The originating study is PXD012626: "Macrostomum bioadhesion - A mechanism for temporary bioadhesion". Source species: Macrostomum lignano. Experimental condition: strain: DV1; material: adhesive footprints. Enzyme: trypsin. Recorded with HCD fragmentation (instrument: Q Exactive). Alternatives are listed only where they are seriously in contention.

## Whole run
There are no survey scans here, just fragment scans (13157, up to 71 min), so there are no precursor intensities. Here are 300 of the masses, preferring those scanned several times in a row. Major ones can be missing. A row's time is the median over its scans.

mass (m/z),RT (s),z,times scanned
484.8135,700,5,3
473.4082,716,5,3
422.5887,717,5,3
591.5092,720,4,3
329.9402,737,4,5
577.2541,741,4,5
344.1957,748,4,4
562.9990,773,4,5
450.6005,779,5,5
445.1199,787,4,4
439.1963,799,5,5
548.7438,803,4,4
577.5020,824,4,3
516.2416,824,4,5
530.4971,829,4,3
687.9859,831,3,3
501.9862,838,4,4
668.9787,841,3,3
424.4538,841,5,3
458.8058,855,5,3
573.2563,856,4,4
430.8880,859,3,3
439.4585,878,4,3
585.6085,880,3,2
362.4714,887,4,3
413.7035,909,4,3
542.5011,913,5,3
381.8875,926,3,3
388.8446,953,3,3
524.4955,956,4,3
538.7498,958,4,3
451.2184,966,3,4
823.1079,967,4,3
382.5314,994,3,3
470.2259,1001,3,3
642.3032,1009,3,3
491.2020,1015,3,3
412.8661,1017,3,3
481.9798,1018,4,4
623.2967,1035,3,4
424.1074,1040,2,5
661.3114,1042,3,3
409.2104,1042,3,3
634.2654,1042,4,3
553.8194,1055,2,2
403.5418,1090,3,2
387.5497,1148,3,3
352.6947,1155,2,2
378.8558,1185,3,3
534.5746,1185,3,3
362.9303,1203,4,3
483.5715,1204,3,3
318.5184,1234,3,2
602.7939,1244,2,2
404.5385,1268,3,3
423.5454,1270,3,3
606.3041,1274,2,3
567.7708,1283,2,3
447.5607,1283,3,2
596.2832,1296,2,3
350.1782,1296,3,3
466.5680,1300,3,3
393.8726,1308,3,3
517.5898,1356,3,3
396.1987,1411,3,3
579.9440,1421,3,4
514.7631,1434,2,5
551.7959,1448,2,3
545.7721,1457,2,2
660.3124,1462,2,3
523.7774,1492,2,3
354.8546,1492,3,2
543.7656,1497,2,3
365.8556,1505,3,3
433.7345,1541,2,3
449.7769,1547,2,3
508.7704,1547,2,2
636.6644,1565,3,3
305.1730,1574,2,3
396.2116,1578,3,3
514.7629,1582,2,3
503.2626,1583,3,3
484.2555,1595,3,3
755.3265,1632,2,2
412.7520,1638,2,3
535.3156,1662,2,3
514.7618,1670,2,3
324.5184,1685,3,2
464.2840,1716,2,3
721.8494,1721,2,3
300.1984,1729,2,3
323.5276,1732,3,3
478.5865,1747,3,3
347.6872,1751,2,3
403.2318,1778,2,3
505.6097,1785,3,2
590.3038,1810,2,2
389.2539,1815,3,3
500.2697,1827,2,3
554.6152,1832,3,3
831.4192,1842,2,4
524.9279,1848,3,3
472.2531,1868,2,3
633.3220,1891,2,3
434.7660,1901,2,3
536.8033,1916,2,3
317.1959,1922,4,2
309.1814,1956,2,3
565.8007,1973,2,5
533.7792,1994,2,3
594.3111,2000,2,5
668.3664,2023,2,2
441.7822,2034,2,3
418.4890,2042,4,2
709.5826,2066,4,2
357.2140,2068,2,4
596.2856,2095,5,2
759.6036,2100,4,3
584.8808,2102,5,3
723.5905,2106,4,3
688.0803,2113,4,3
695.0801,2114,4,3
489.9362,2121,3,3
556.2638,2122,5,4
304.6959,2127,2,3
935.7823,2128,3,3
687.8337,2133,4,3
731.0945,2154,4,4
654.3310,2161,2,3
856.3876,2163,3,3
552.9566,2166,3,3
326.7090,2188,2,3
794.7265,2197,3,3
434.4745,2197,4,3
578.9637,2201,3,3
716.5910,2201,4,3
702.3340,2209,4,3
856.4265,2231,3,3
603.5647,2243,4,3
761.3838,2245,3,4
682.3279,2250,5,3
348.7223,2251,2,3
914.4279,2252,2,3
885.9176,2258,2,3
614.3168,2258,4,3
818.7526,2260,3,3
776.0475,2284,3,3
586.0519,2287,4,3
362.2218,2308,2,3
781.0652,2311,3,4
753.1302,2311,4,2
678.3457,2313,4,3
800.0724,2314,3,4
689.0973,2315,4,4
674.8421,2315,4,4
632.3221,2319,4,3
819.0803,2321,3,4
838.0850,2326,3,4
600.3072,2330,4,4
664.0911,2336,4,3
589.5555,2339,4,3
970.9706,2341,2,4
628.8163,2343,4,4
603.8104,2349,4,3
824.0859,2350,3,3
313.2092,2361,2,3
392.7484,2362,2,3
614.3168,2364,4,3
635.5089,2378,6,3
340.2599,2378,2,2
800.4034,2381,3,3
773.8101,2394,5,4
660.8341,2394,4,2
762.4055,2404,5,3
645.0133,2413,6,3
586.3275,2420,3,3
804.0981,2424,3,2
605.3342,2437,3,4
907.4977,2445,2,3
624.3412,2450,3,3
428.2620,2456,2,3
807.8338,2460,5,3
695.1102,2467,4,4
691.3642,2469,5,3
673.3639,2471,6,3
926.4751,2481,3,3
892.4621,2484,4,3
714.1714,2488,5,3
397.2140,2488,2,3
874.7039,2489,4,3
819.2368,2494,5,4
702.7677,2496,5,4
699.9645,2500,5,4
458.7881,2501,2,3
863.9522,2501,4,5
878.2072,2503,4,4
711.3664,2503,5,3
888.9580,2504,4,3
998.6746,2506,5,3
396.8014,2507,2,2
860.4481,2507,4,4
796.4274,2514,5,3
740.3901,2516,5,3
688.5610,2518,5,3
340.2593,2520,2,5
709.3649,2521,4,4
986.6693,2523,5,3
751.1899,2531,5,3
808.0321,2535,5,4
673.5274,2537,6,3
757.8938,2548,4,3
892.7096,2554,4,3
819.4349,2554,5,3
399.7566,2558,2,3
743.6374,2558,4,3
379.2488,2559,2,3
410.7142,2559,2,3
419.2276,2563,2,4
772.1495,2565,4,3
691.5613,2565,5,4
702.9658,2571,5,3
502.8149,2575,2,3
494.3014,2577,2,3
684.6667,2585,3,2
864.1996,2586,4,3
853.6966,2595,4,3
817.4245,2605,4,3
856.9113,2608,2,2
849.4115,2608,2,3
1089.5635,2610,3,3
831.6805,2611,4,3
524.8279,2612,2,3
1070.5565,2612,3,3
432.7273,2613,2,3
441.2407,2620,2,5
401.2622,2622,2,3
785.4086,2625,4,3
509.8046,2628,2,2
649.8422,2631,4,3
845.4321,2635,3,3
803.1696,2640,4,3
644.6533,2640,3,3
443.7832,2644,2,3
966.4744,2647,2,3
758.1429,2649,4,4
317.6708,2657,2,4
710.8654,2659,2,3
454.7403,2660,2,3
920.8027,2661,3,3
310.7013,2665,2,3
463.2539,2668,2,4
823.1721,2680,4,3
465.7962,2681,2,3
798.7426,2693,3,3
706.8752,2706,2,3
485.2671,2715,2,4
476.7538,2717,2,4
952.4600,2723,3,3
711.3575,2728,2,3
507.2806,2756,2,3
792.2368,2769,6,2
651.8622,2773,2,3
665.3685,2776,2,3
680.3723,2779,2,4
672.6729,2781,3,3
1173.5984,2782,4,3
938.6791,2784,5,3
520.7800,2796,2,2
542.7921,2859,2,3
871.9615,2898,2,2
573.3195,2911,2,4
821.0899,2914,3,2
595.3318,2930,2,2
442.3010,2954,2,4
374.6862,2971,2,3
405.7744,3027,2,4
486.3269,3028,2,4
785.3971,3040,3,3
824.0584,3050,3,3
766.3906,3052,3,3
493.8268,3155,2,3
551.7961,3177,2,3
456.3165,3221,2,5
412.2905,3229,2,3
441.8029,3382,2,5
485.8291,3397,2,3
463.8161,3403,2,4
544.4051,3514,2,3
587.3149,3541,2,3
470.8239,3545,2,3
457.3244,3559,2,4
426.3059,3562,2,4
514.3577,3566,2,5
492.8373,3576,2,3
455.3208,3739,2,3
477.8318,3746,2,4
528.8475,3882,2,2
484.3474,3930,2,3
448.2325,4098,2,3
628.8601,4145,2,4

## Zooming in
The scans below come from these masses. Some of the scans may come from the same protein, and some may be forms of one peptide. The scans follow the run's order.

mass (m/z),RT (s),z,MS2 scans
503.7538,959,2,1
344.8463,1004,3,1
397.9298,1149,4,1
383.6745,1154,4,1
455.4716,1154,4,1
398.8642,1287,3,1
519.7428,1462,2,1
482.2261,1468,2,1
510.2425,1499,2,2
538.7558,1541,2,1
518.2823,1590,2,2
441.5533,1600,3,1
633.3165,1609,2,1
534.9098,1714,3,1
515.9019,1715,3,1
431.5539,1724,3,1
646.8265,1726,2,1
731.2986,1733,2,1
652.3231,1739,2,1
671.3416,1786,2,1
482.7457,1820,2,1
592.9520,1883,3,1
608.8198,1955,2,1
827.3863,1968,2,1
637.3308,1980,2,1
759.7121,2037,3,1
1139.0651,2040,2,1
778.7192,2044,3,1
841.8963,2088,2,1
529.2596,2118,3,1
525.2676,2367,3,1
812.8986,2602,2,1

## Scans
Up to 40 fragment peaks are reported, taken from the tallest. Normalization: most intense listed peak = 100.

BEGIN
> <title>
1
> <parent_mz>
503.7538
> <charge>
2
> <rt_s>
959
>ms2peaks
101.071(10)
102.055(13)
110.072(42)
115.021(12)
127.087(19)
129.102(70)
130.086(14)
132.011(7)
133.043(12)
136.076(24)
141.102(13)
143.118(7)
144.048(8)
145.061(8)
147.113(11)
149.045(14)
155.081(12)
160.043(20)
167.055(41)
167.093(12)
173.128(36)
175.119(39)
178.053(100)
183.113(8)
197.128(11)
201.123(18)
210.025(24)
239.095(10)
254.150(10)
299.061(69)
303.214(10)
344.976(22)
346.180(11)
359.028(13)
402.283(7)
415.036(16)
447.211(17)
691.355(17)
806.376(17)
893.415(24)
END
First choice: LSDC(cam)EVKR - very high
From: VWFA domain-containing protein (A0A1I8G8D6)
Fragment matches: imm E at 102.055, imm C(cam) at 133.043, a2 at 173.128, y1 at 175.119, b2-18 at 183.113, b2 at 201.123, y2 at 303.214, y5^2 at 346.180, y3 at 402.283, y7^2 at 447.211, y5 at 691.355, y6 at 806.376, y7 at 893.415

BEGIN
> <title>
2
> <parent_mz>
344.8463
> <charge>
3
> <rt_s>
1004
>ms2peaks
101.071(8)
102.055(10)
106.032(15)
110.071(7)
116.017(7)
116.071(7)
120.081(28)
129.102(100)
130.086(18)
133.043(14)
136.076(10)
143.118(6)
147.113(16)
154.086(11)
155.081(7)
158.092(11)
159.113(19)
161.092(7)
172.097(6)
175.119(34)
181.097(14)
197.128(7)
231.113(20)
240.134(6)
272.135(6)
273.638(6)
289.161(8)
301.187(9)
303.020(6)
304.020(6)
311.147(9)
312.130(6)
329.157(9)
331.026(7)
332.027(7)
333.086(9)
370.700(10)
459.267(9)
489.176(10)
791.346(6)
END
First choice: IKGDC(cam)IGNR - very high
From: VWFA domain-containing protein (A0A1I8G8D6)
Fragment matches: imm C(cam) at 133.043, y1-17 at 158.092, y1 at 175.119, y2-17 at 272.135, y2 at 289.161, y3-17 at 329.157, y4 at 459.267, y7 at 791.346

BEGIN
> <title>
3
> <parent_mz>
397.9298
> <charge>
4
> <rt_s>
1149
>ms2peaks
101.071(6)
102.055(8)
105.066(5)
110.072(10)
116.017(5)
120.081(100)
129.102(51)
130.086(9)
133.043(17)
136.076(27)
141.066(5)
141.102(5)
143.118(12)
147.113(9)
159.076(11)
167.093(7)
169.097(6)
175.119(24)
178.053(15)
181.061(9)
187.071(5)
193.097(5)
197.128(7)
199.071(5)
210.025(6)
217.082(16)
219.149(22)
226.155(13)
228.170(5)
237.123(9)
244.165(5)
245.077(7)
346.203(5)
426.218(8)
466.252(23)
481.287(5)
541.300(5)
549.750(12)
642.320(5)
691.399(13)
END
First choice: FVDESC(cam)C(cam)PKPH(cam)R - low
From: VWFA domain-containing protein (A0A1I8G8D6), if the peptide is right
Fragment matches: imm E at 102.055, imm H at 110.072, imm F at 120.081, imm C(cam) at 133.043, y1 at 175.119, internal ES-18 at 199.071, internal ES at 217.082, a2 at 219.149, internal PK at 226.155, internal DE at 245.077, y5^2 at 346.203, y6^2 at 426.218, y3 at 466.252, y8^2 at 549.750, y5 at 691.399

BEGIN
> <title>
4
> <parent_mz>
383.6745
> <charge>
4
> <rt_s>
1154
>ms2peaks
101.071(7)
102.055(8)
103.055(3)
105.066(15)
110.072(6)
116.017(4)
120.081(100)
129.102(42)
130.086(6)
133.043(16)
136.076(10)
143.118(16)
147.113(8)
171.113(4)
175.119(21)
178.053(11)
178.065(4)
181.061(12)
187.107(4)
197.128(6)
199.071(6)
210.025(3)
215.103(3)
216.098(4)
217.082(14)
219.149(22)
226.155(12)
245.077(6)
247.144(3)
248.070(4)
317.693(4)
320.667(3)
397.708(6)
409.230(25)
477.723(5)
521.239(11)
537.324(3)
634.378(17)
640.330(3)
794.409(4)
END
First choice: FVDESC(cam)C(cam)PKPHR - very high
From: VWFA domain-containing protein (A0A1I8G8D6)
Fragment matches: imm E at 102.055, imm H at 110.072, imm F at 120.081, imm C(cam) at 133.043, y1 at 175.119, internal VD-28 at 187.107, internal ES-18 at 199.071, internal VD at 215.103, internal ES at 217.082, a2 at 219.149, internal PK at 226.155, internal DE at 245.077, b2 at 247.144, internal SC(cam) at 248.070, y5^2 at 317.693, y6^2 at 397.708, y3 at 409.230, y7^2 at 477.723, y8^2 at 521.239, y4 at 537.324, y5 at 634.378, y6 at 794.409

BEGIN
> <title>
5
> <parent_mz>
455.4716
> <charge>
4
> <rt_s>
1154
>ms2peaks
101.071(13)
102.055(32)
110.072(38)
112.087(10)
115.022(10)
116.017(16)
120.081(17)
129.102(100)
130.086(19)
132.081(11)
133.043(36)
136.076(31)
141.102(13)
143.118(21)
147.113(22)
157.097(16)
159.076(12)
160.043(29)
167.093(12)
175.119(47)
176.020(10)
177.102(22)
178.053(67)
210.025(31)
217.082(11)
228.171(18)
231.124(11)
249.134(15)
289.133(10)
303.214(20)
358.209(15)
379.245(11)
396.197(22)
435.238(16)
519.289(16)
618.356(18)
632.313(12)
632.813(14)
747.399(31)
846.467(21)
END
First choice: KHLLNC(cam)EC(cam)TEVC(cam)KK - low
From: VWFA domain-containing protein (A0A1I8G8D6), if the peptide is right
Fragment matches: imm E at 102.055, imm H at 110.072, y1-18 at 129.102, y1-17 at 130.086, imm C(cam) at 133.043, y1 at 147.113, b2-17 at 249.134, b3 at 379.245, y3 at 435.238
Probable co-eluting peptide: VGGSSEVEVSEKR (3+), giving b2 at 157.097, y1 at 175.119, y2 at 303.214, y4 at 519.289, y5 at 618.356, y6 at 747.399, y7 at 846.467

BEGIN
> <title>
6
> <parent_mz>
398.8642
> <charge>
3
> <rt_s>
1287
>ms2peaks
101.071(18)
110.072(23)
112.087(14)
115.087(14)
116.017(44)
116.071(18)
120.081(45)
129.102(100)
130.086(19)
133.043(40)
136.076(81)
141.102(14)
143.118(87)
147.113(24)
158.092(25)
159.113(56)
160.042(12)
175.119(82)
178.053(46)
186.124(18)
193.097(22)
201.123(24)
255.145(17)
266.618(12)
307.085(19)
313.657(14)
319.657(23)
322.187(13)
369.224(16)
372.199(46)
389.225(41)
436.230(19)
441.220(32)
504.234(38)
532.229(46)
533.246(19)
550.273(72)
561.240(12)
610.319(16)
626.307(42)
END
First choice: RTNC(cam)INNFR - very high
From: VWFA domain-containing protein (A0A1I8G8D6)
Fragment matches: imm R-17 at 112.087, imm F at 120.081, imm C(cam) at 133.043, y1-17 at 158.092, y1 at 175.119, b4^2 at 266.618, y2 at 322.187, b3 at 372.199, y3 at 436.230, a4 at 504.234, b4 at 532.229, y4-17 at 533.246, y4 at 550.273

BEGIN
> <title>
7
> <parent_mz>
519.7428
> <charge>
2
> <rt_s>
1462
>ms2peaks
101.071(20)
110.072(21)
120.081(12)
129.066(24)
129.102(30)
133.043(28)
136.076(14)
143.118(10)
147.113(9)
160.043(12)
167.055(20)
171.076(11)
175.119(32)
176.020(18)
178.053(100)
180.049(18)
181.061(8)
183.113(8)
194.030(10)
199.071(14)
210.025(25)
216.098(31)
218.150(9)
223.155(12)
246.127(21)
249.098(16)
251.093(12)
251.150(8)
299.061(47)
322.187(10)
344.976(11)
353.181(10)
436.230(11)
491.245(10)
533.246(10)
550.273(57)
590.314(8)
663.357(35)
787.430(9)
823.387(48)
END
Relative to scan 6, this peptide measures about 156.10 Da lighter. Recurring here: scan 6's y1, y2, y3 and y4. Moved by the same mass: that scan's b3 to 216.098 (b2 here).
First choice: TNC(cam)INNFR - very high
From: VWFA domain-containing protein (A0A1I8G8D6)
Fragment matches: imm F at 120.081, imm C(cam) at 133.043, y1 at 175.119, b2-17 at 199.071, b2 at 216.098, y2 at 322.187, y3 at 436.230, y4-17 at 533.246, y4 at 550.273, y5 at 663.357, y6 at 823.387

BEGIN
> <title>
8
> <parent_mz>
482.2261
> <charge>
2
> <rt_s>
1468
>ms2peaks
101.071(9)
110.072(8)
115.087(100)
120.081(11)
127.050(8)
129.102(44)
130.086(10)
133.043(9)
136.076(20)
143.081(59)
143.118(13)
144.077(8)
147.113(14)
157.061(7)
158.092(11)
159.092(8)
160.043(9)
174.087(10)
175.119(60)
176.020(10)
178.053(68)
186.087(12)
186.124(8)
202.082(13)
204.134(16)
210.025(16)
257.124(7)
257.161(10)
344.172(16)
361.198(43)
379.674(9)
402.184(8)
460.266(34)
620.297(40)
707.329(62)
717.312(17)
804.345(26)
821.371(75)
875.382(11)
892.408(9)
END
First choice: AANSC(cam)VWR - very high
From: VWFA domain-containing protein (A0A1I8G8D6)
Fragment matches: a2 at 115.087, imm C(cam) at 133.043, b2 at 143.081, y1-17 at 158.092, imm W at 159.092, internal NS-28 at 174.087, y1 at 175.119, internal AN at 186.087, internal NS at 202.082, b3 at 257.124, y2-17 at 344.172, y2 at 361.198, y6-18^2 at 402.184, y3 at 460.266, y4 at 620.297, y5 at 707.329, y6-17 at 804.345, y6 at 821.371, y7-17 at 875.382, y7 at 892.408

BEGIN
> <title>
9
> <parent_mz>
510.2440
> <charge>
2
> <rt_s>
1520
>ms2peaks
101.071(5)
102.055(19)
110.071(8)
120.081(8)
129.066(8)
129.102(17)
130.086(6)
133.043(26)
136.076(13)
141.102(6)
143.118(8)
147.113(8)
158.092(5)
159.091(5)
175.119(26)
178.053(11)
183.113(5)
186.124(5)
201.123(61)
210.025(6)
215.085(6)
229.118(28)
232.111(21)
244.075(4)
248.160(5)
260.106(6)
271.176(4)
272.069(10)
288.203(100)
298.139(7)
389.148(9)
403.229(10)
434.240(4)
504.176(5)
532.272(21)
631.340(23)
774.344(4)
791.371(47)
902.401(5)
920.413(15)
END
First choice: VEC(cam)VEDIR - very high
From: VWFA domain-containing protein (A0A1I8G8D6)
Fragment matches: imm E at 102.055, imm C(cam) at 133.043, y1-17 at 158.092, y1 at 175.119, a2 at 201.123, b2 at 229.118, internal C(cam)V-28 at 232.111, internal C(cam)V at 260.106, y2-17 at 271.176, y2 at 288.203, b3 at 389.148, y3 at 403.229, internal C(cam)VED at 504.176, y4 at 532.272, y5 at 631.340, y6-17 at 774.344, y6 at 791.371, y7-18 at 902.401, y7 at 920.413

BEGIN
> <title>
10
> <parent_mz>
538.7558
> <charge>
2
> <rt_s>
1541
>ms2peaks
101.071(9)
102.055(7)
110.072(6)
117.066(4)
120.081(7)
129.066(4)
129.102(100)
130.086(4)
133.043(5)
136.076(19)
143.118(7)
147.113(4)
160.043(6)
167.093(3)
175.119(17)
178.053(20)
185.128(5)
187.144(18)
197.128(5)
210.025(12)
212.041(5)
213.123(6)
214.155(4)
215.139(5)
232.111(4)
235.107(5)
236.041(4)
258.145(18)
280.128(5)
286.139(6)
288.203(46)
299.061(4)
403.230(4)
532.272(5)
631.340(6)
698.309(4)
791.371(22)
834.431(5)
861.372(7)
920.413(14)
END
Against scan 9, this peptide measures about 57.02 Da heavier. Recurring here: scan 9's y1, y2, y3, y4, y5, y6 and y7. Moved by the same mass: scan 9's b2 to 286.139.
First choice: (cam)-VEC(cam)VEDIR - high
From: VWFA domain-containing protein (A0A1I8G8D6)
Fragment matches: imm E at 102.055, a1 at 129.102, imm C(cam) at 133.043, y1 at 175.119, a2 at 258.145, b2 at 286.139, y2 at 288.203, y3 at 403.230, y4 at 532.272, y5 at 631.340, y6 at 791.371, y7 at 920.413

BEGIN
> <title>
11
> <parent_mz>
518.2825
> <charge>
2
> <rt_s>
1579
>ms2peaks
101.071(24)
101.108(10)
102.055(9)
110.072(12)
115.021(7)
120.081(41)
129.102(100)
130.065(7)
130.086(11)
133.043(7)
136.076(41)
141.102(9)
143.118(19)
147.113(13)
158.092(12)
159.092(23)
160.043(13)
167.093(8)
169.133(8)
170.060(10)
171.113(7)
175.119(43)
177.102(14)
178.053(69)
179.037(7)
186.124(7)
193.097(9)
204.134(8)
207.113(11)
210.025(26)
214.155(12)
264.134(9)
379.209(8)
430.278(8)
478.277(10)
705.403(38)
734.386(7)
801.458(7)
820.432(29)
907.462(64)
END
First choice: KSDGGIVGFR - very high
From: VWFA domain-containing protein (A0A1I8G8D6)
Fragment matches: a1 at 101.108, imm F at 120.081, y1-17 at 158.092, y1 at 175.119, y3 at 379.209, y4 at 478.277, y7 at 705.403, y8 at 820.432, y9 at 907.462

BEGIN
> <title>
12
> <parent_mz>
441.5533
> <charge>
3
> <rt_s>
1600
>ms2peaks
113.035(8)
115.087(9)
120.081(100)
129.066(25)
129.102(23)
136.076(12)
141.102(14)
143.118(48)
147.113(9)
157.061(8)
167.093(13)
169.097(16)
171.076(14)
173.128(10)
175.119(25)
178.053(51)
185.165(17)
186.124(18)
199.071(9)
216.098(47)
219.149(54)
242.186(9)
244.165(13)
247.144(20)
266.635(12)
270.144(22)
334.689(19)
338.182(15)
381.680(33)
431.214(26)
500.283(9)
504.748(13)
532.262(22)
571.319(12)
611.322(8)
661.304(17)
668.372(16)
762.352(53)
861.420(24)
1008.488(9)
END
First choice: TNVFVTEH(cam)YR - high
From: VWFA domain-containing protein (A0A1I8G8D6)
Fragment matches: imm F at 120.081, imm Y at 136.076, y1 at 175.119, b2-17 at 199.071, b2 at 216.098, internal VF-28 at 219.149, internal VF at 247.144, y3^2 at 266.635, y2 at 338.182, y5^2 at 381.680, y6^2 at 431.214, y7^2 at 504.748, y3 at 532.262, y4 at 661.304, y5 at 762.352, y6 at 861.420, y7 at 1008.488

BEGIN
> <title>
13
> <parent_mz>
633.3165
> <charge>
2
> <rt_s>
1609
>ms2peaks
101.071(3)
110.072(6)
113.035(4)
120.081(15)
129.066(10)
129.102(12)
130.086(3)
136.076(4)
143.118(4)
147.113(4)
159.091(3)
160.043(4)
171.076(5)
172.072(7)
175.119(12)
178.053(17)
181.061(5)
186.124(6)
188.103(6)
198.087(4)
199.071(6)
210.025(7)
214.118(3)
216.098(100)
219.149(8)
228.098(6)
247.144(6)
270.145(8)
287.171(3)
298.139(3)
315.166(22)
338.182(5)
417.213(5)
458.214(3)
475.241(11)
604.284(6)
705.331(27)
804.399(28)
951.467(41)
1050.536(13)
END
Compared with scan 12, the neutral mass is about 57.02 Da lighter. Recurring here: that scan's b2, y1 and y2. Moved by the same mass: that scan's y3 to 475.241, y4 to 604.284, y5 to 705.331, y6 to 804.399, y7 to 951.467.
First choice: TNVFVTEHYR - very high
From: VWFA domain-containing protein (A0A1I8G8D6)
Fragment matches: imm H at 110.072, imm F at 120.081, imm Y at 136.076, y1 at 175.119, internal NV-28 at 186.124, a2 at 188.103, b2-18 at 198.087, b2-17 at 199.071, internal NV at 214.118, b2 at 216.098, internal VF-28 at 219.149, internal VF at 247.144, a3 at 287.171, b3-17 at 298.139, b3 at 315.166, y2 at 338.182, y3-17 at 458.214, y3 at 475.241, y4 at 604.284, y5 at 705.331, y6 at 804.399, y7 at 951.467, y8 at 1050.536

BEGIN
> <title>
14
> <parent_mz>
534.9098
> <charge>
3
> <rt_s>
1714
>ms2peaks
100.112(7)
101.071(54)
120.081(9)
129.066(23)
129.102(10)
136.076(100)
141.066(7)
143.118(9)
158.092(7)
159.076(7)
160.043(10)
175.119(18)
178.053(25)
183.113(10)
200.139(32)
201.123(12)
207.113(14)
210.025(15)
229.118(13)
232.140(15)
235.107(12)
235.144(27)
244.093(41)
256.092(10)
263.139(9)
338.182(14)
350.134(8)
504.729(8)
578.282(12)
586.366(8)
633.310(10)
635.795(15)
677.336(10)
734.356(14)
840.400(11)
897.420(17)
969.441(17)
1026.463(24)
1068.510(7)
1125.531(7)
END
First choice: AGDAYVEYTTH(cam)YR - moderate
From: VWFA domain-containing protein (A0A1I8G8D6), if the peptide is right
Fragment matches: a2 at 101.071, b2 at 129.066, imm Y at 136.076, y1-17 at 158.092, y1 at 175.119, internal VE-28 at 201.123, internal AY-28 at 207.113, internal VE at 229.118, internal AY at 235.107, internal YV-28 at 235.144, b3 at 244.093, internal YV at 263.139, y2 at 338.182, internal DAY at 350.134, y7-18^2 at 504.729, y4 at 633.310, y9-18^2 at 635.795, y5 at 734.356, y6 at 897.420, y7 at 1026.463, y8 at 1125.531

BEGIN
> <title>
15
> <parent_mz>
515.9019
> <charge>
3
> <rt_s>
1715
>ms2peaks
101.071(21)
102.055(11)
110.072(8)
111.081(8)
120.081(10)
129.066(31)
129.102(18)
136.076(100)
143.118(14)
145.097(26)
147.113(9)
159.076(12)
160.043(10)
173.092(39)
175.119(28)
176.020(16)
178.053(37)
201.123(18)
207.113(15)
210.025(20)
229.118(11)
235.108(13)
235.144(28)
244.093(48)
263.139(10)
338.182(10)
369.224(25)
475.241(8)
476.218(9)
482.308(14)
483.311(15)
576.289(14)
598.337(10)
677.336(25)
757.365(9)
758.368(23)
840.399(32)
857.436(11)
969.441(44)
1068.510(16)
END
First choice: AGDAYVEYTTHYR - very high
From: VWFA domain-containing protein (A0A1I8G8D6)
Fragment matches: a2 at 101.071, imm E at 102.055, imm H at 110.072, b2 at 129.066, imm Y at 136.076, y1 at 175.119, internal VE-28 at 201.123, internal AY-28 at 207.113, internal VE at 229.118, internal AY at 235.108, internal YV-28 at 235.144, b3 at 244.093, internal YV at 263.139, y2 at 338.182, y3 at 475.241, y7-18^2 at 476.218, y4 at 576.289, y5 at 677.336, y6 at 840.399, y7 at 969.441, y8 at 1068.510

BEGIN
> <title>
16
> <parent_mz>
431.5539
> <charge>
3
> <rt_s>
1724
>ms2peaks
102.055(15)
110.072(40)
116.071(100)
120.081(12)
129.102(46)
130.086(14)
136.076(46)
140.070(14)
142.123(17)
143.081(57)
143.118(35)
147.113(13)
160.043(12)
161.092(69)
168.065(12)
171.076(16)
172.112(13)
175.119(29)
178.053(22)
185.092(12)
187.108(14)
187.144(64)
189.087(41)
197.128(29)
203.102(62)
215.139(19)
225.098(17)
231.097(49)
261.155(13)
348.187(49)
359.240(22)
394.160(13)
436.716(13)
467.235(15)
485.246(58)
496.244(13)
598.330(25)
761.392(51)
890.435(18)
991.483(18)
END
First choice: STITEYIHSGGK - very high
From: VWFA domain-containing protein (A0A1I8G8D6)
Fragment matches: imm E at 102.055, imm H at 110.072, y1-18 at 129.102, y1-17 at 130.086, imm Y at 136.076, y1 at 147.113, a2 at 161.092, b2-18 at 171.076, y2-17 at 187.108, internal TI-28 at 187.144, b2 at 189.087, internal TI-18 at 197.128, internal TE-28 at 203.102, internal TI at 215.139, internal HS at 225.098, internal TE at 231.097, y3 at 261.155, y4 at 348.187, internal TEY at 394.160, y8-18^2 at 436.716, y5-18 at 467.235, y5 at 485.246, y9^2 at 496.244, y6 at 598.330, y7 at 761.392, y8 at 890.435, y9 at 991.483

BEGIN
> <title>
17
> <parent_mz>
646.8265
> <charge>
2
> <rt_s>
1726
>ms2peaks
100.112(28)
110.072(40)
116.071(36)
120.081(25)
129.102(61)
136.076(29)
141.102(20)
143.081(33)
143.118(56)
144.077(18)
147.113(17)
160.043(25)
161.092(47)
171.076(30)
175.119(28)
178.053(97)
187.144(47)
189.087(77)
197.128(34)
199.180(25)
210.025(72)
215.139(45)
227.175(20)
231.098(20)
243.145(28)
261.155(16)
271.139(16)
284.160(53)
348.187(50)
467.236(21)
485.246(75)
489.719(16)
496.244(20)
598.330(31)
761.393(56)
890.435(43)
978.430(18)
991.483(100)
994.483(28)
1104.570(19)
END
Same neutral mass as scan 16, in a different charge state and at about the same time. Recurring here: that scan's y3, y4, y5, y6, y7, y8, y9 and y9^2.
First choice: STITEYIHSGGK - very high
From: VWFA domain-containing protein (A0A1I8G8D6)
Fragment matches: imm H at 110.072, y1-18 at 129.102, imm Y at 136.076, y1 at 147.113, a2 at 161.092, b2-18 at 171.076, internal TI-28 at 187.144, b2 at 189.087, internal TI-18 at 197.128, internal TI at 215.139, internal TE at 231.098, y3-18 at 243.145, y3 at 261.155, b3-18 at 284.160, y4 at 348.187, y5-18 at 467.236, y5 at 485.246, y9^2 at 496.244, y6 at 598.330, y7 at 761.393, y8 at 890.435, y9 at 991.483, y10 at 1104.570

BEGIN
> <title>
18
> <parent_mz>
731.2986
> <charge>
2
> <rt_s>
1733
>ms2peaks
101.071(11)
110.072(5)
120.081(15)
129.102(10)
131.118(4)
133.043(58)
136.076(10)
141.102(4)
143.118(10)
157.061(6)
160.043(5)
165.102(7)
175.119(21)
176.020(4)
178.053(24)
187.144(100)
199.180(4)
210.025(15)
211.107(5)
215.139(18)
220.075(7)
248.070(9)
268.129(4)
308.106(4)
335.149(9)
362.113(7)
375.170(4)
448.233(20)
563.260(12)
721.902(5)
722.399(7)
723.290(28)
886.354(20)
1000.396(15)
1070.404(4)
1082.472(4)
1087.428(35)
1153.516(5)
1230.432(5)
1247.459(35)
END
First choice: TLC(cam)SNYC(cam)DLC(cam)R - very high
From: VWFA domain-containing protein (A0A1I8G8D6)
Fragment matches: imm C(cam) at 133.043, imm Y at 136.076, y1 at 175.119, a2 at 187.144, b2 at 215.139, internal C(cam)S-28 at 220.075, internal C(cam)S at 248.070, y2 at 335.149, internal C(cam)SN at 362.113, b3 at 375.170, y3 at 448.233, y4 at 563.260, y5 at 723.290, y6 at 886.354, y7 at 1000.396, y8-17 at 1070.404, y8 at 1087.428, y9-17 at 1230.432, y9 at 1247.459

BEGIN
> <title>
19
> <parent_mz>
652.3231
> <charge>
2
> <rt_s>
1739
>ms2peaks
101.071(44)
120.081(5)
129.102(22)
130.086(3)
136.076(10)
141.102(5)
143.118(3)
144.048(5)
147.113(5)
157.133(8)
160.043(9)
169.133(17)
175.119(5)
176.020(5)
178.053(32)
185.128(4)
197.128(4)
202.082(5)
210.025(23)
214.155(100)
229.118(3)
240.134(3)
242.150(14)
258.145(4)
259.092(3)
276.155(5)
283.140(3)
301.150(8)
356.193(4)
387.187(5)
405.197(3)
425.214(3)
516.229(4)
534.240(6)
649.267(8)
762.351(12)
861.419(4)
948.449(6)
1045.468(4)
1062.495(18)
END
First choice: (cam)-AINSVLDEEEK - moderate
From: VWFA domain-containing protein (A0A1I8G8D6), if the peptide is right
Fragment matches: a1 at 101.071, y1-18 at 129.102, y1-17 at 130.086, y1 at 147.113, internal NS at 202.082, a2 at 214.155, internal LD at 229.118, b2 at 242.150, y2-18 at 258.145, internal EE at 259.092, y2 at 276.155, internal NSV-18 at 283.140, internal NSV at 301.150, b3 at 356.193, y3-18 at 387.187, y3 at 405.197, b4-18 at 425.214, y4-18 at 516.229, y4 at 534.240, y5 at 649.267, y6 at 762.351, y7 at 861.419, y8 at 948.449, y9-17 at 1045.468, y9 at 1062.495

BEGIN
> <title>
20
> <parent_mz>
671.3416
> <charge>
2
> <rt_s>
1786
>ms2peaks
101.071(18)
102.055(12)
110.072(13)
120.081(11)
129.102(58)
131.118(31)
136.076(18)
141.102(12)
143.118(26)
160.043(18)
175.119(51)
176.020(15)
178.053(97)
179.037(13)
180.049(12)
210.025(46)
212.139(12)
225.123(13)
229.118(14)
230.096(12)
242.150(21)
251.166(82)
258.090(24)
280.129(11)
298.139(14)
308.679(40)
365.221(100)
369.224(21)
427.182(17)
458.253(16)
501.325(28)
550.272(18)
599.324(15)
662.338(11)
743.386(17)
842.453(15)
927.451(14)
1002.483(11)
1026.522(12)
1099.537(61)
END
First choice: LQPC(cam)VTC(cam)LPPR via the M+1 peak - high
From: VWFA domain-containing protein (A0A1I8G8D6)
Fragment matches: imm Q at 101.071, y1 at 175.119, b2-17 at 225.123, b2 at 242.150, y3 at 369.224, y9^2 at 550.272, y6 at 743.386, y7 at 842.453, y8 at 1002.483, y9 at 1099.537

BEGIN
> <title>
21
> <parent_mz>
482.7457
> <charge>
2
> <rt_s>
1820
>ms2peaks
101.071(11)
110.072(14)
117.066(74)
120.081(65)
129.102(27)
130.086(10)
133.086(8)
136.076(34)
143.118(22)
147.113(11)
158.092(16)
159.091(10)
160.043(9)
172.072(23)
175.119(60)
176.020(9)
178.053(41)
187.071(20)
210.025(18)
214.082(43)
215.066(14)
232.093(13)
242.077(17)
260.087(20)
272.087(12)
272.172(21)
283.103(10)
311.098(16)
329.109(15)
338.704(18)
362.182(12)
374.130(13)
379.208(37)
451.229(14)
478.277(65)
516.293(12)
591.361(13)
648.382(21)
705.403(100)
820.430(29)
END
Relative to scan 11, this peptide measures about 71.07 Da lighter. The peaks in common include that scan's y1, y3, y4, y7 and y8.
First choice: (cam)-SDGGIVGFR - high
From: VWFA domain-containing protein (A0A1I8G8D6)
Fragment matches: a1 at 117.066, imm F at 120.081, y1-17 at 158.092, y1 at 175.119, a2 at 232.093, b2-18 at 242.077, b2 at 260.087, y3-17 at 362.182, b4 at 374.130, y3 at 379.208, y4 at 478.277, y5 at 591.361, y6 at 648.382, y7 at 705.403, y8 at 820.430

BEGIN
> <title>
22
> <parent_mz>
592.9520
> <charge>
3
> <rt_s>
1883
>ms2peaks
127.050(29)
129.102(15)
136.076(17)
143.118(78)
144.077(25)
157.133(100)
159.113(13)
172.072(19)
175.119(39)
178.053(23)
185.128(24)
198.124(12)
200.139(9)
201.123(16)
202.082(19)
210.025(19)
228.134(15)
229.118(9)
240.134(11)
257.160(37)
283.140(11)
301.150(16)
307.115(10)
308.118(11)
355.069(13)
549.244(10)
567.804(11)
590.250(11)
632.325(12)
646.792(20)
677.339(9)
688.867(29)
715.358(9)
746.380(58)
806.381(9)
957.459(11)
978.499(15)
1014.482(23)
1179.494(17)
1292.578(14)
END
First choice: AINSVLDEEEKC(cam)VDR - very high
From: VWFA domain-containing protein (A0A1I8G8D6)
Fragment matches: a2 at 157.133, y1 at 175.119, b2 at 185.128, internal NSV-18 at 283.140, internal NSV at 301.150, y4 at 549.244, y9^2 at 590.250, y10^2 at 646.792, y5 at 677.339, y6 at 806.381, y9 at 1179.494, y10 at 1292.578

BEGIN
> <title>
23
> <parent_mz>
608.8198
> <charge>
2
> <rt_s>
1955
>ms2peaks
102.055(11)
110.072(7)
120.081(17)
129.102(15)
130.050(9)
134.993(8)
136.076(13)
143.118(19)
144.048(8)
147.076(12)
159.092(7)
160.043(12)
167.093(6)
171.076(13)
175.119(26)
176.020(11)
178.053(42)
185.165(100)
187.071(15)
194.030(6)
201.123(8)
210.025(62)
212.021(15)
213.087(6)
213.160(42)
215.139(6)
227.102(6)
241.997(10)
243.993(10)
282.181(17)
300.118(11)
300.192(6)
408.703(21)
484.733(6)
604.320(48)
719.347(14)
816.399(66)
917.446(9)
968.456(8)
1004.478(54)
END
First choice: VLSTPDGSVWR - very high
From: VWFA domain-containing protein (A0A1I8G8D6)
Fragment matches: imm W at 159.092, y1 at 175.119, a2 at 185.165, internal LS at 201.123, internal PD at 213.087, b2 at 213.160, b3-18 at 282.181, b3 at 300.192, y7^2 at 408.703, y5 at 604.320, y6 at 719.347, y7 at 816.399, y8 at 917.446, y9 at 1004.478

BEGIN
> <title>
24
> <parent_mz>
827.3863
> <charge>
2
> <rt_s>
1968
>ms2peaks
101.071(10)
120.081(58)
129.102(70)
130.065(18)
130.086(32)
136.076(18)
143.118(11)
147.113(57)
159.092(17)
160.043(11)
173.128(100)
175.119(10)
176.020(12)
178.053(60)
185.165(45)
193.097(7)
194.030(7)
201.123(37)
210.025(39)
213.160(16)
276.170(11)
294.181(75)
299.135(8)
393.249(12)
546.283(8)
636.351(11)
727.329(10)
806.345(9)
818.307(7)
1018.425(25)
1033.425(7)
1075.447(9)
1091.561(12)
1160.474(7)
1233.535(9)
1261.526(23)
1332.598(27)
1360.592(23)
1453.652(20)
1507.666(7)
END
First choice: TVSC(cam)DSRPDGWVFK - very high
From: VWFA domain-containing protein (A0A1I8G8D6)
Fragment matches: imm F at 120.081, y1-18 at 129.102, y1-17 at 130.086, y1 at 147.113, imm W at 159.092, a2 at 173.128, b2 at 201.123, y2-18 at 276.170, y2 at 294.181, y3 at 393.249, y9^2 at 546.283, y5 at 636.351, y12^2 at 727.329, b7 at 806.345, b9 at 1018.425, b10 at 1075.447, y9 at 1091.561, a11 at 1233.535, b11 at 1261.526, a12 at 1332.598, b12 at 1360.592, y12 at 1453.652, b13 at 1507.666

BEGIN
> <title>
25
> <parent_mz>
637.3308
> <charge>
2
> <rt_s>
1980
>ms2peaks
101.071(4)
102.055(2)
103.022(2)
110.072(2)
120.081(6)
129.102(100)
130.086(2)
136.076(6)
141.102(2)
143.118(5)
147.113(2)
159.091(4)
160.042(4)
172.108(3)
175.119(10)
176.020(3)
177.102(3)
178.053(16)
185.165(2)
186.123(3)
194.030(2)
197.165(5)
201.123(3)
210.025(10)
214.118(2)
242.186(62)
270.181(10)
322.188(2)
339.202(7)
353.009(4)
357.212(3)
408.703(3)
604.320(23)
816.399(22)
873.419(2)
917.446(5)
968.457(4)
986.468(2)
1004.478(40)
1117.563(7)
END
Compared with scan 23, this peptide measures about 57.02 Da heavier. Recurring here: that scan's y1, y5, y7, y7^2, y8 and y9. Moved by the same mass: that scan's b2 to 270.181, b3 to 357.212.
First choice: (cam)-VLSTPDGSVWR - high
From: VWFA domain-containing protein (A0A1I8G8D6)
Fragment matches: a1 at 129.102, imm W at 159.091, y1 at 175.119, internal LS at 201.123, a2 at 242.186, b2 at 270.181, b3-18 at 339.202, b3 at 357.212, y7^2 at 408.703, y5 at 604.320, y7 at 816.399, y8 at 917.446, y9-18 at 986.468, y9 at 1004.478, y10 at 1117.563

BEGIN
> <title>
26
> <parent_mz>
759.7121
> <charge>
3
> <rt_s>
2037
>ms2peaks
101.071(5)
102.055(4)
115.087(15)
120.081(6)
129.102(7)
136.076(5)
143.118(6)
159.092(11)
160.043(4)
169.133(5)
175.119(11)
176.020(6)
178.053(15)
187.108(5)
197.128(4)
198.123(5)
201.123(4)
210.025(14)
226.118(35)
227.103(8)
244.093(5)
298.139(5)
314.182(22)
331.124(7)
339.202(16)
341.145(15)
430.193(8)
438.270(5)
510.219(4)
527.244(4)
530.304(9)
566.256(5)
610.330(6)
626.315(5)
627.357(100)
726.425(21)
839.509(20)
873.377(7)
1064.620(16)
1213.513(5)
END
First choice: VSENPVSC(cam)PENPQLVPGALNR - very high
From: VWFA domain-containing protein (A0A1I8G8D6)
Fragment matches: imm Q at 101.071, imm E at 102.055, internal PV-28 at 169.133, y1 at 175.119, b2 at 187.108, internal PV at 197.128, internal PQ-28 at 198.123, internal PQ at 226.118, internal PE at 227.103, internal EN at 244.093, b3-18 at 298.139, y6^2 at 314.182, internal SEN at 331.124, internal PQL at 339.202, internal ENP at 341.145, b4 at 430.193, internal PQLV at 438.270, b5-17 at 510.219, b5 at 527.244, y5 at 530.304, internal PENPQ at 566.256, y6-17 at 610.330, b6 at 626.315, y6 at 627.357, y7 at 726.425, y8 at 839.509, b8 at 873.377, y10 at 1064.620, b11 at 1213.513

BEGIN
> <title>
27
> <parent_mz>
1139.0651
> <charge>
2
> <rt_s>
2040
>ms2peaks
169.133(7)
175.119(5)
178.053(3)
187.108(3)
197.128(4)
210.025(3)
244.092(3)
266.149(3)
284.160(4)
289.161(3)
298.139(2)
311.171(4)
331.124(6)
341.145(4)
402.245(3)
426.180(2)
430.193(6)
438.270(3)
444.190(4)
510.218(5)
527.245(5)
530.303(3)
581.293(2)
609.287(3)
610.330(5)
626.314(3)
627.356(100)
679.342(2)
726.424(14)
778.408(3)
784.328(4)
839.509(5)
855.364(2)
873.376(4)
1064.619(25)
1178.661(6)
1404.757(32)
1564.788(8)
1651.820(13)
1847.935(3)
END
Same neutral mass as scan 26, at another charge and at about the same time. The peaks in common include scan 26's b6, b8, y1, y5, y6, y7, y8 and y10.
First choice: VSENPVSC(cam)PENPQLVPGALNR - very high
From: VWFA domain-containing protein (A0A1I8G8D6)
Fragment matches: internal PV-28 at 169.133, y1 at 175.119, b2 at 187.108, internal PV at 197.128, internal EN at 244.092, internal PVS-18 at 266.149, internal PVS at 284.160, y2 at 289.161, b3-18 at 298.139, internal NPV at 311.171, internal SEN at 331.124, internal ENP at 341.145, y3 at 402.245, b4 at 430.193, internal PQLV at 438.270, internal PVSC(cam) at 444.190, b5-17 at 510.218, b5 at 527.245, y5 at 530.303, b6-17 at 609.287, y6-17 at 610.330, b6 at 626.314, y6 at 627.356, internal PENPQL at 679.342, y7 at 726.424, y8 at 839.509, b8-18 at 855.364, b8 at 873.376, y10 at 1064.619, y11 at 1178.661, y13 at 1404.757, y14 at 1564.788, y15 at 1651.820, y17 at 1847.935

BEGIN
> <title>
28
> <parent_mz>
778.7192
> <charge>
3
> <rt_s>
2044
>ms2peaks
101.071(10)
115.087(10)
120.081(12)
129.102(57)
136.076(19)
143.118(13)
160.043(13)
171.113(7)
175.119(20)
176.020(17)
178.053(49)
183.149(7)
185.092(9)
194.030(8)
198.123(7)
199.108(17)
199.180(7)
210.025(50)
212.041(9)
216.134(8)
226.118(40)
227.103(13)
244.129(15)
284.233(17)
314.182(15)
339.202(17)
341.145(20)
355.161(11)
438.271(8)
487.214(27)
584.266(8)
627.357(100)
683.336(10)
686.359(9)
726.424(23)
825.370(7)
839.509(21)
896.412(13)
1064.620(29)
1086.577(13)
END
First choice: (cam)-VSENPVSC(cam)PENPQLVPGALNR - low
From: VWFA domain-containing protein (A0A1I8G8D6), if the peptide is right
Fragment matches: imm Q at 101.071, a1 at 129.102, y1 at 175.119, internal PE-28 at 199.108, a2 at 216.134, b2-18 at 226.118, internal PE at 227.103, b2 at 244.129, y6^2 at 314.182, internal PQL at 339.202, internal ENP at 341.145, b3-18 at 355.161, internal PQLV at 438.271, b4 at 487.214, b5 at 584.266, y6 at 627.357, b6 at 683.336, y7 at 726.424, y8 at 839.509, y10 at 1064.620

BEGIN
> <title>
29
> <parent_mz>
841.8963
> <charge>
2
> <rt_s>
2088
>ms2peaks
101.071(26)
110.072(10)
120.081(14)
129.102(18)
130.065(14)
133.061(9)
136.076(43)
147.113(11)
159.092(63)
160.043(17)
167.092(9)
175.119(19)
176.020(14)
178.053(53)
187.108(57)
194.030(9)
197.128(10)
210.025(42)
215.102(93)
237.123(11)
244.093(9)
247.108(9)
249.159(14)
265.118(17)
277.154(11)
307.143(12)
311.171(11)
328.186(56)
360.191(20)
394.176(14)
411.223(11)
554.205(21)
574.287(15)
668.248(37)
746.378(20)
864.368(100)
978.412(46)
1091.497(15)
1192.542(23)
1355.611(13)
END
First choice: DVIYTLNPVNC(cam)SC(cam)K - very high
From: VWFA domain-containing protein (A0A1I8G8D6)
Fragment matches: y1-18 at 129.102, imm Y at 136.076, y1 at 147.113, a2 at 187.108, internal PV at 197.128, b2 at 215.102, internal YT-28 at 237.123, internal YT-18 at 247.108, internal IY-28 at 249.159, internal YT at 265.118, internal IY at 277.154, y2 at 307.143, internal NPV at 311.171, b3 at 328.186, y3 at 394.176, y4 at 554.205, b5-18 at 574.287, y5 at 668.248, y7 at 864.368, y8 at 978.412, y9 at 1091.497, y10 at 1192.542, y11 at 1355.611

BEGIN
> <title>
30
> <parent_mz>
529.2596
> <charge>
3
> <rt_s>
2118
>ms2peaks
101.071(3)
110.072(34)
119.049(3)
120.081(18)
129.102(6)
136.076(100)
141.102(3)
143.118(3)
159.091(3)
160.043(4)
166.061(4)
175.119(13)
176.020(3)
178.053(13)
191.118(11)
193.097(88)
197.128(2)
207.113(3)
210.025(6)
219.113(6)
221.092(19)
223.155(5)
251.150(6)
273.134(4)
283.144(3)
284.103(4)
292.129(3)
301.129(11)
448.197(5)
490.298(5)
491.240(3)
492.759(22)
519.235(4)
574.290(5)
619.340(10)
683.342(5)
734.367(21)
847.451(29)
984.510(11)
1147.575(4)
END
First choice: GYAFYHLDETTIR - very high
From: VWFA domain-containing protein (A0A1I8G8D6)
Fragment matches: imm H at 110.072, imm F at 120.081, imm Y at 136.076, y1 at 175.119, internal AF-28 at 191.118, a2 at 193.097, internal AF at 219.113, b2 at 221.092, internal HL-28 at 223.155, internal HL at 251.150, internal YH-28 at 273.134, b3 at 292.129, internal YH at 301.129, internal FYH at 448.197, y4 at 490.298, y8^2 at 492.759, internal AFYH at 519.235, y9^2 at 574.290, y5 at 619.340, y11^2 at 683.342, y6 at 734.367, y7 at 847.451, y8 at 984.510, y9 at 1147.575

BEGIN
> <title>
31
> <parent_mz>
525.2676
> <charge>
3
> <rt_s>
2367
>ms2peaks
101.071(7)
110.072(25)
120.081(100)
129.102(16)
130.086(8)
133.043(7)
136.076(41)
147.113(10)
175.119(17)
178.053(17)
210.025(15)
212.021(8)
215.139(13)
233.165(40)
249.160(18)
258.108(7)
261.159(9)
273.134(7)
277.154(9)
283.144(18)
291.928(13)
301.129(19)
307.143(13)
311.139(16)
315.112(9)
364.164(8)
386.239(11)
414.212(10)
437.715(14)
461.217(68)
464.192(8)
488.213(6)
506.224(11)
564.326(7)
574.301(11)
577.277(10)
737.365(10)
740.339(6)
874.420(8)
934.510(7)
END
First choice: IFYLYHYIPGC(cam)K - very high
From: VWFA domain-containing protein (A0A1I8G8D6)
Fragment matches: imm H at 110.072, imm F at 120.081, y1-18 at 129.102, y1-17 at 130.086, imm C(cam) at 133.043, imm Y at 136.076, y1 at 147.113, a2 at 233.165, internal YL-28 at 249.160, b2 at 261.159, internal YH-28 at 273.134, internal YL at 277.154, internal FY-28 at 283.144, internal YH at 301.129, y2 at 307.143, internal FY at 311.139, internal PGC(cam) at 315.112, y3 at 364.164, internal LYH at 414.212, y7^2 at 437.715, y4 at 461.217, internal YHY at 464.192, y5 at 574.301, internal YLYH at 577.277, y6 at 737.365, y7 at 874.420

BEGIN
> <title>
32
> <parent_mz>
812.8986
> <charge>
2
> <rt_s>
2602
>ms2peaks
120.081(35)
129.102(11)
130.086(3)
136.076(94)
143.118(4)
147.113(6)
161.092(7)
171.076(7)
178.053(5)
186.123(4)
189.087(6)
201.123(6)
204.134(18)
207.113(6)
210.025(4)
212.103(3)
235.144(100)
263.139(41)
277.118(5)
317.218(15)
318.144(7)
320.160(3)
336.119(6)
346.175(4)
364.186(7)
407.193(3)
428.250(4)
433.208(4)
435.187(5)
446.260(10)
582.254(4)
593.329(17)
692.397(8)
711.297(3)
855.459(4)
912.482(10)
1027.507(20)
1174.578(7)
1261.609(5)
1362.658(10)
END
First choice: YVTSFN(deam)GYVFELGK - very high
From: VWFA domain-containing protein (A0A1I8G8D6)
Fragment matches: imm F at 120.081, y1-18 at 129.102, y1-17 at 130.086, imm Y at 136.076, y1 at 147.113, internal TS-28 at 161.092, internal TS-18 at 171.076, y2-18 at 186.123, internal TS at 189.087, internal VT at 201.123, y2 at 204.134, a2 at 235.144, b2 at 263.139, internal FE at 277.118, y3 at 317.218, internal GYV at 320.160, internal N(deam)GY at 336.119, b3-18 at 346.175, b3 at 364.186, y4-18 at 428.250, b4-18 at 433.208, internal N(deam)GYV at 435.187, y4 at 446.260, y5 at 593.329, y6 at 692.397, y7 at 855.459, y8 at 912.482, y9 at 1027.507, y10 at 1174.578, y11 at 1261.609, y12 at 1362.658

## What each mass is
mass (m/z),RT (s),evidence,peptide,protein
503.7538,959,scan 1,LSDC(cam)EVKR,VWFA domain-containing protein (A0A1I8G8D6)
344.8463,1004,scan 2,IKGDC(cam)IGNR,VWFA domain-containing protein (A0A1I8G8D6)
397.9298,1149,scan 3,FVDESC(cam)C(cam)PKPH(cam)R (only a guess),"VWFA domain-containing protein (A0A1I8G8D6), if the peptide is right"
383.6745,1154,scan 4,FVDESC(cam)C(cam)PKPHR,VWFA domain-containing protein (A0A1I8G8D6)
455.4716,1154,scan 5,KHLLNC(cam)EC(cam)TEVC(cam)KK (uncertain),"VWFA domain-containing protein (A0A1I8G8D6), if the peptide is right"
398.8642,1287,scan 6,RTNC(cam)INNFR,VWFA domain-containing protein (A0A1I8G8D6)
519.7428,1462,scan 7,TNC(cam)INNFR,VWFA domain-containing protein (A0A1I8G8D6)
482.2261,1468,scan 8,AANSC(cam)VWR,VWFA domain-containing protein (A0A1I8G8D6)
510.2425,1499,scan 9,VEC(cam)VEDIR,VWFA domain-containing protein (A0A1I8G8D6)
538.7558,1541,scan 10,(cam)-VEC(cam)VEDIR,VWFA domain-containing protein (A0A1I8G8D6)
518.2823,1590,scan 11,KSDGGIVGFR,VWFA domain-containing protein (A0A1I8G8D6)
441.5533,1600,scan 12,TNVFVTEH(cam)YR,VWFA domain-containing protein (A0A1I8G8D6)
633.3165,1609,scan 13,TNVFVTEHYR,VWFA domain-containing protein (A0A1I8G8D6)
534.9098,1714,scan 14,AGDAYVEYTTH(cam)YR (uncertain),"VWFA domain-containing protein (A0A1I8G8D6), if the peptide is right"
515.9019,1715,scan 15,AGDAYVEYTTHYR,VWFA domain-containing protein (A0A1I8G8D6)
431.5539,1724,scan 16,STITEYIHSGGK,VWFA domain-containing protein (A0A1I8G8D6)
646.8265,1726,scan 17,STITEYIHSGGK,VWFA domain-containing protein (A0A1I8G8D6)
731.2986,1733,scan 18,TLC(cam)SNYC(cam)DLC(cam)R,VWFA domain-containing protein (A0A1I8G8D6)
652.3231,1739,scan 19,(cam)-AINSVLDEEEK (uncertain),"VWFA domain-containing protein (A0A1I8G8D6), if the peptide is right"
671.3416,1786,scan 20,LQPC(cam)VTC(cam)LPPR via the M+1 peak,VWFA domain-containing protein (A0A1I8G8D6)
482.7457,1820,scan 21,(cam)-SDGGIVGFR,VWFA domain-containing protein (A0A1I8G8D6)
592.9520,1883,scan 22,AINSVLDEEEKC(cam)VDR,VWFA domain-containing protein (A0A1I8G8D6)
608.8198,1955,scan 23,VLSTPDGSVWR,VWFA domain-containing protein (A0A1I8G8D6)
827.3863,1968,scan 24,TVSC(cam)DSRPDGWVFK,VWFA domain-containing protein (A0A1I8G8D6)
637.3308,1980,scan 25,(cam)-VLSTPDGSVWR,VWFA domain-containing protein (A0A1I8G8D6)
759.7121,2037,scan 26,VSENPVSC(cam)PENPQLVPGALNR,VWFA domain-containing protein (A0A1I8G8D6)
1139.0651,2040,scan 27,VSENPVSC(cam)PENPQLVPGALNR,VWFA domain-containing protein (A0A1I8G8D6)
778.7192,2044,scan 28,(cam)-VSENPVSC(cam)PENPQLVPGALNR (only a guess),"VWFA domain-containing protein (A0A1I8G8D6), if the peptide is right"
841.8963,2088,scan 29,DVIYTLNPVNC(cam)SC(cam)K,VWFA domain-containing protein (A0A1I8G8D6)
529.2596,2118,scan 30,GYAFYHLDETTIR,VWFA domain-containing protein (A0A1I8G8D6)
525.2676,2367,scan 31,IFYLYHYIPGC(cam)K,VWFA domain-containing protein (A0A1I8G8D6)
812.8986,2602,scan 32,YVTSFN(deam)GYVFELGK,VWFA domain-containing protein (A0A1I8G8D6)

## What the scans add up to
- Scans 1, 2, 4, 6, 7, 8, 9, 10, 11, 12, 13, 15, 16, 17, 18, 20, 21, 22, 23, 24, 25, 26, 27, 29, 30, 31 and 32: 22 peptides of VWFA domain-containing protein (A0A1I8G8D6). These scans cover residues 882-902, 940-951, 960-980, 1029-1052, 1128-1136, 1237-1250, 1282-1296, 1312-1320, 1351-1361, 1504-1517, 1548-1559, 1570-1581, 1606-1616, 1808-1820, 1880-1890, 1948-1957, 2011-2018 and 2116-2123 of its 6131 residues. Scans 3, 5, 14, 19 and 28 may belong here too.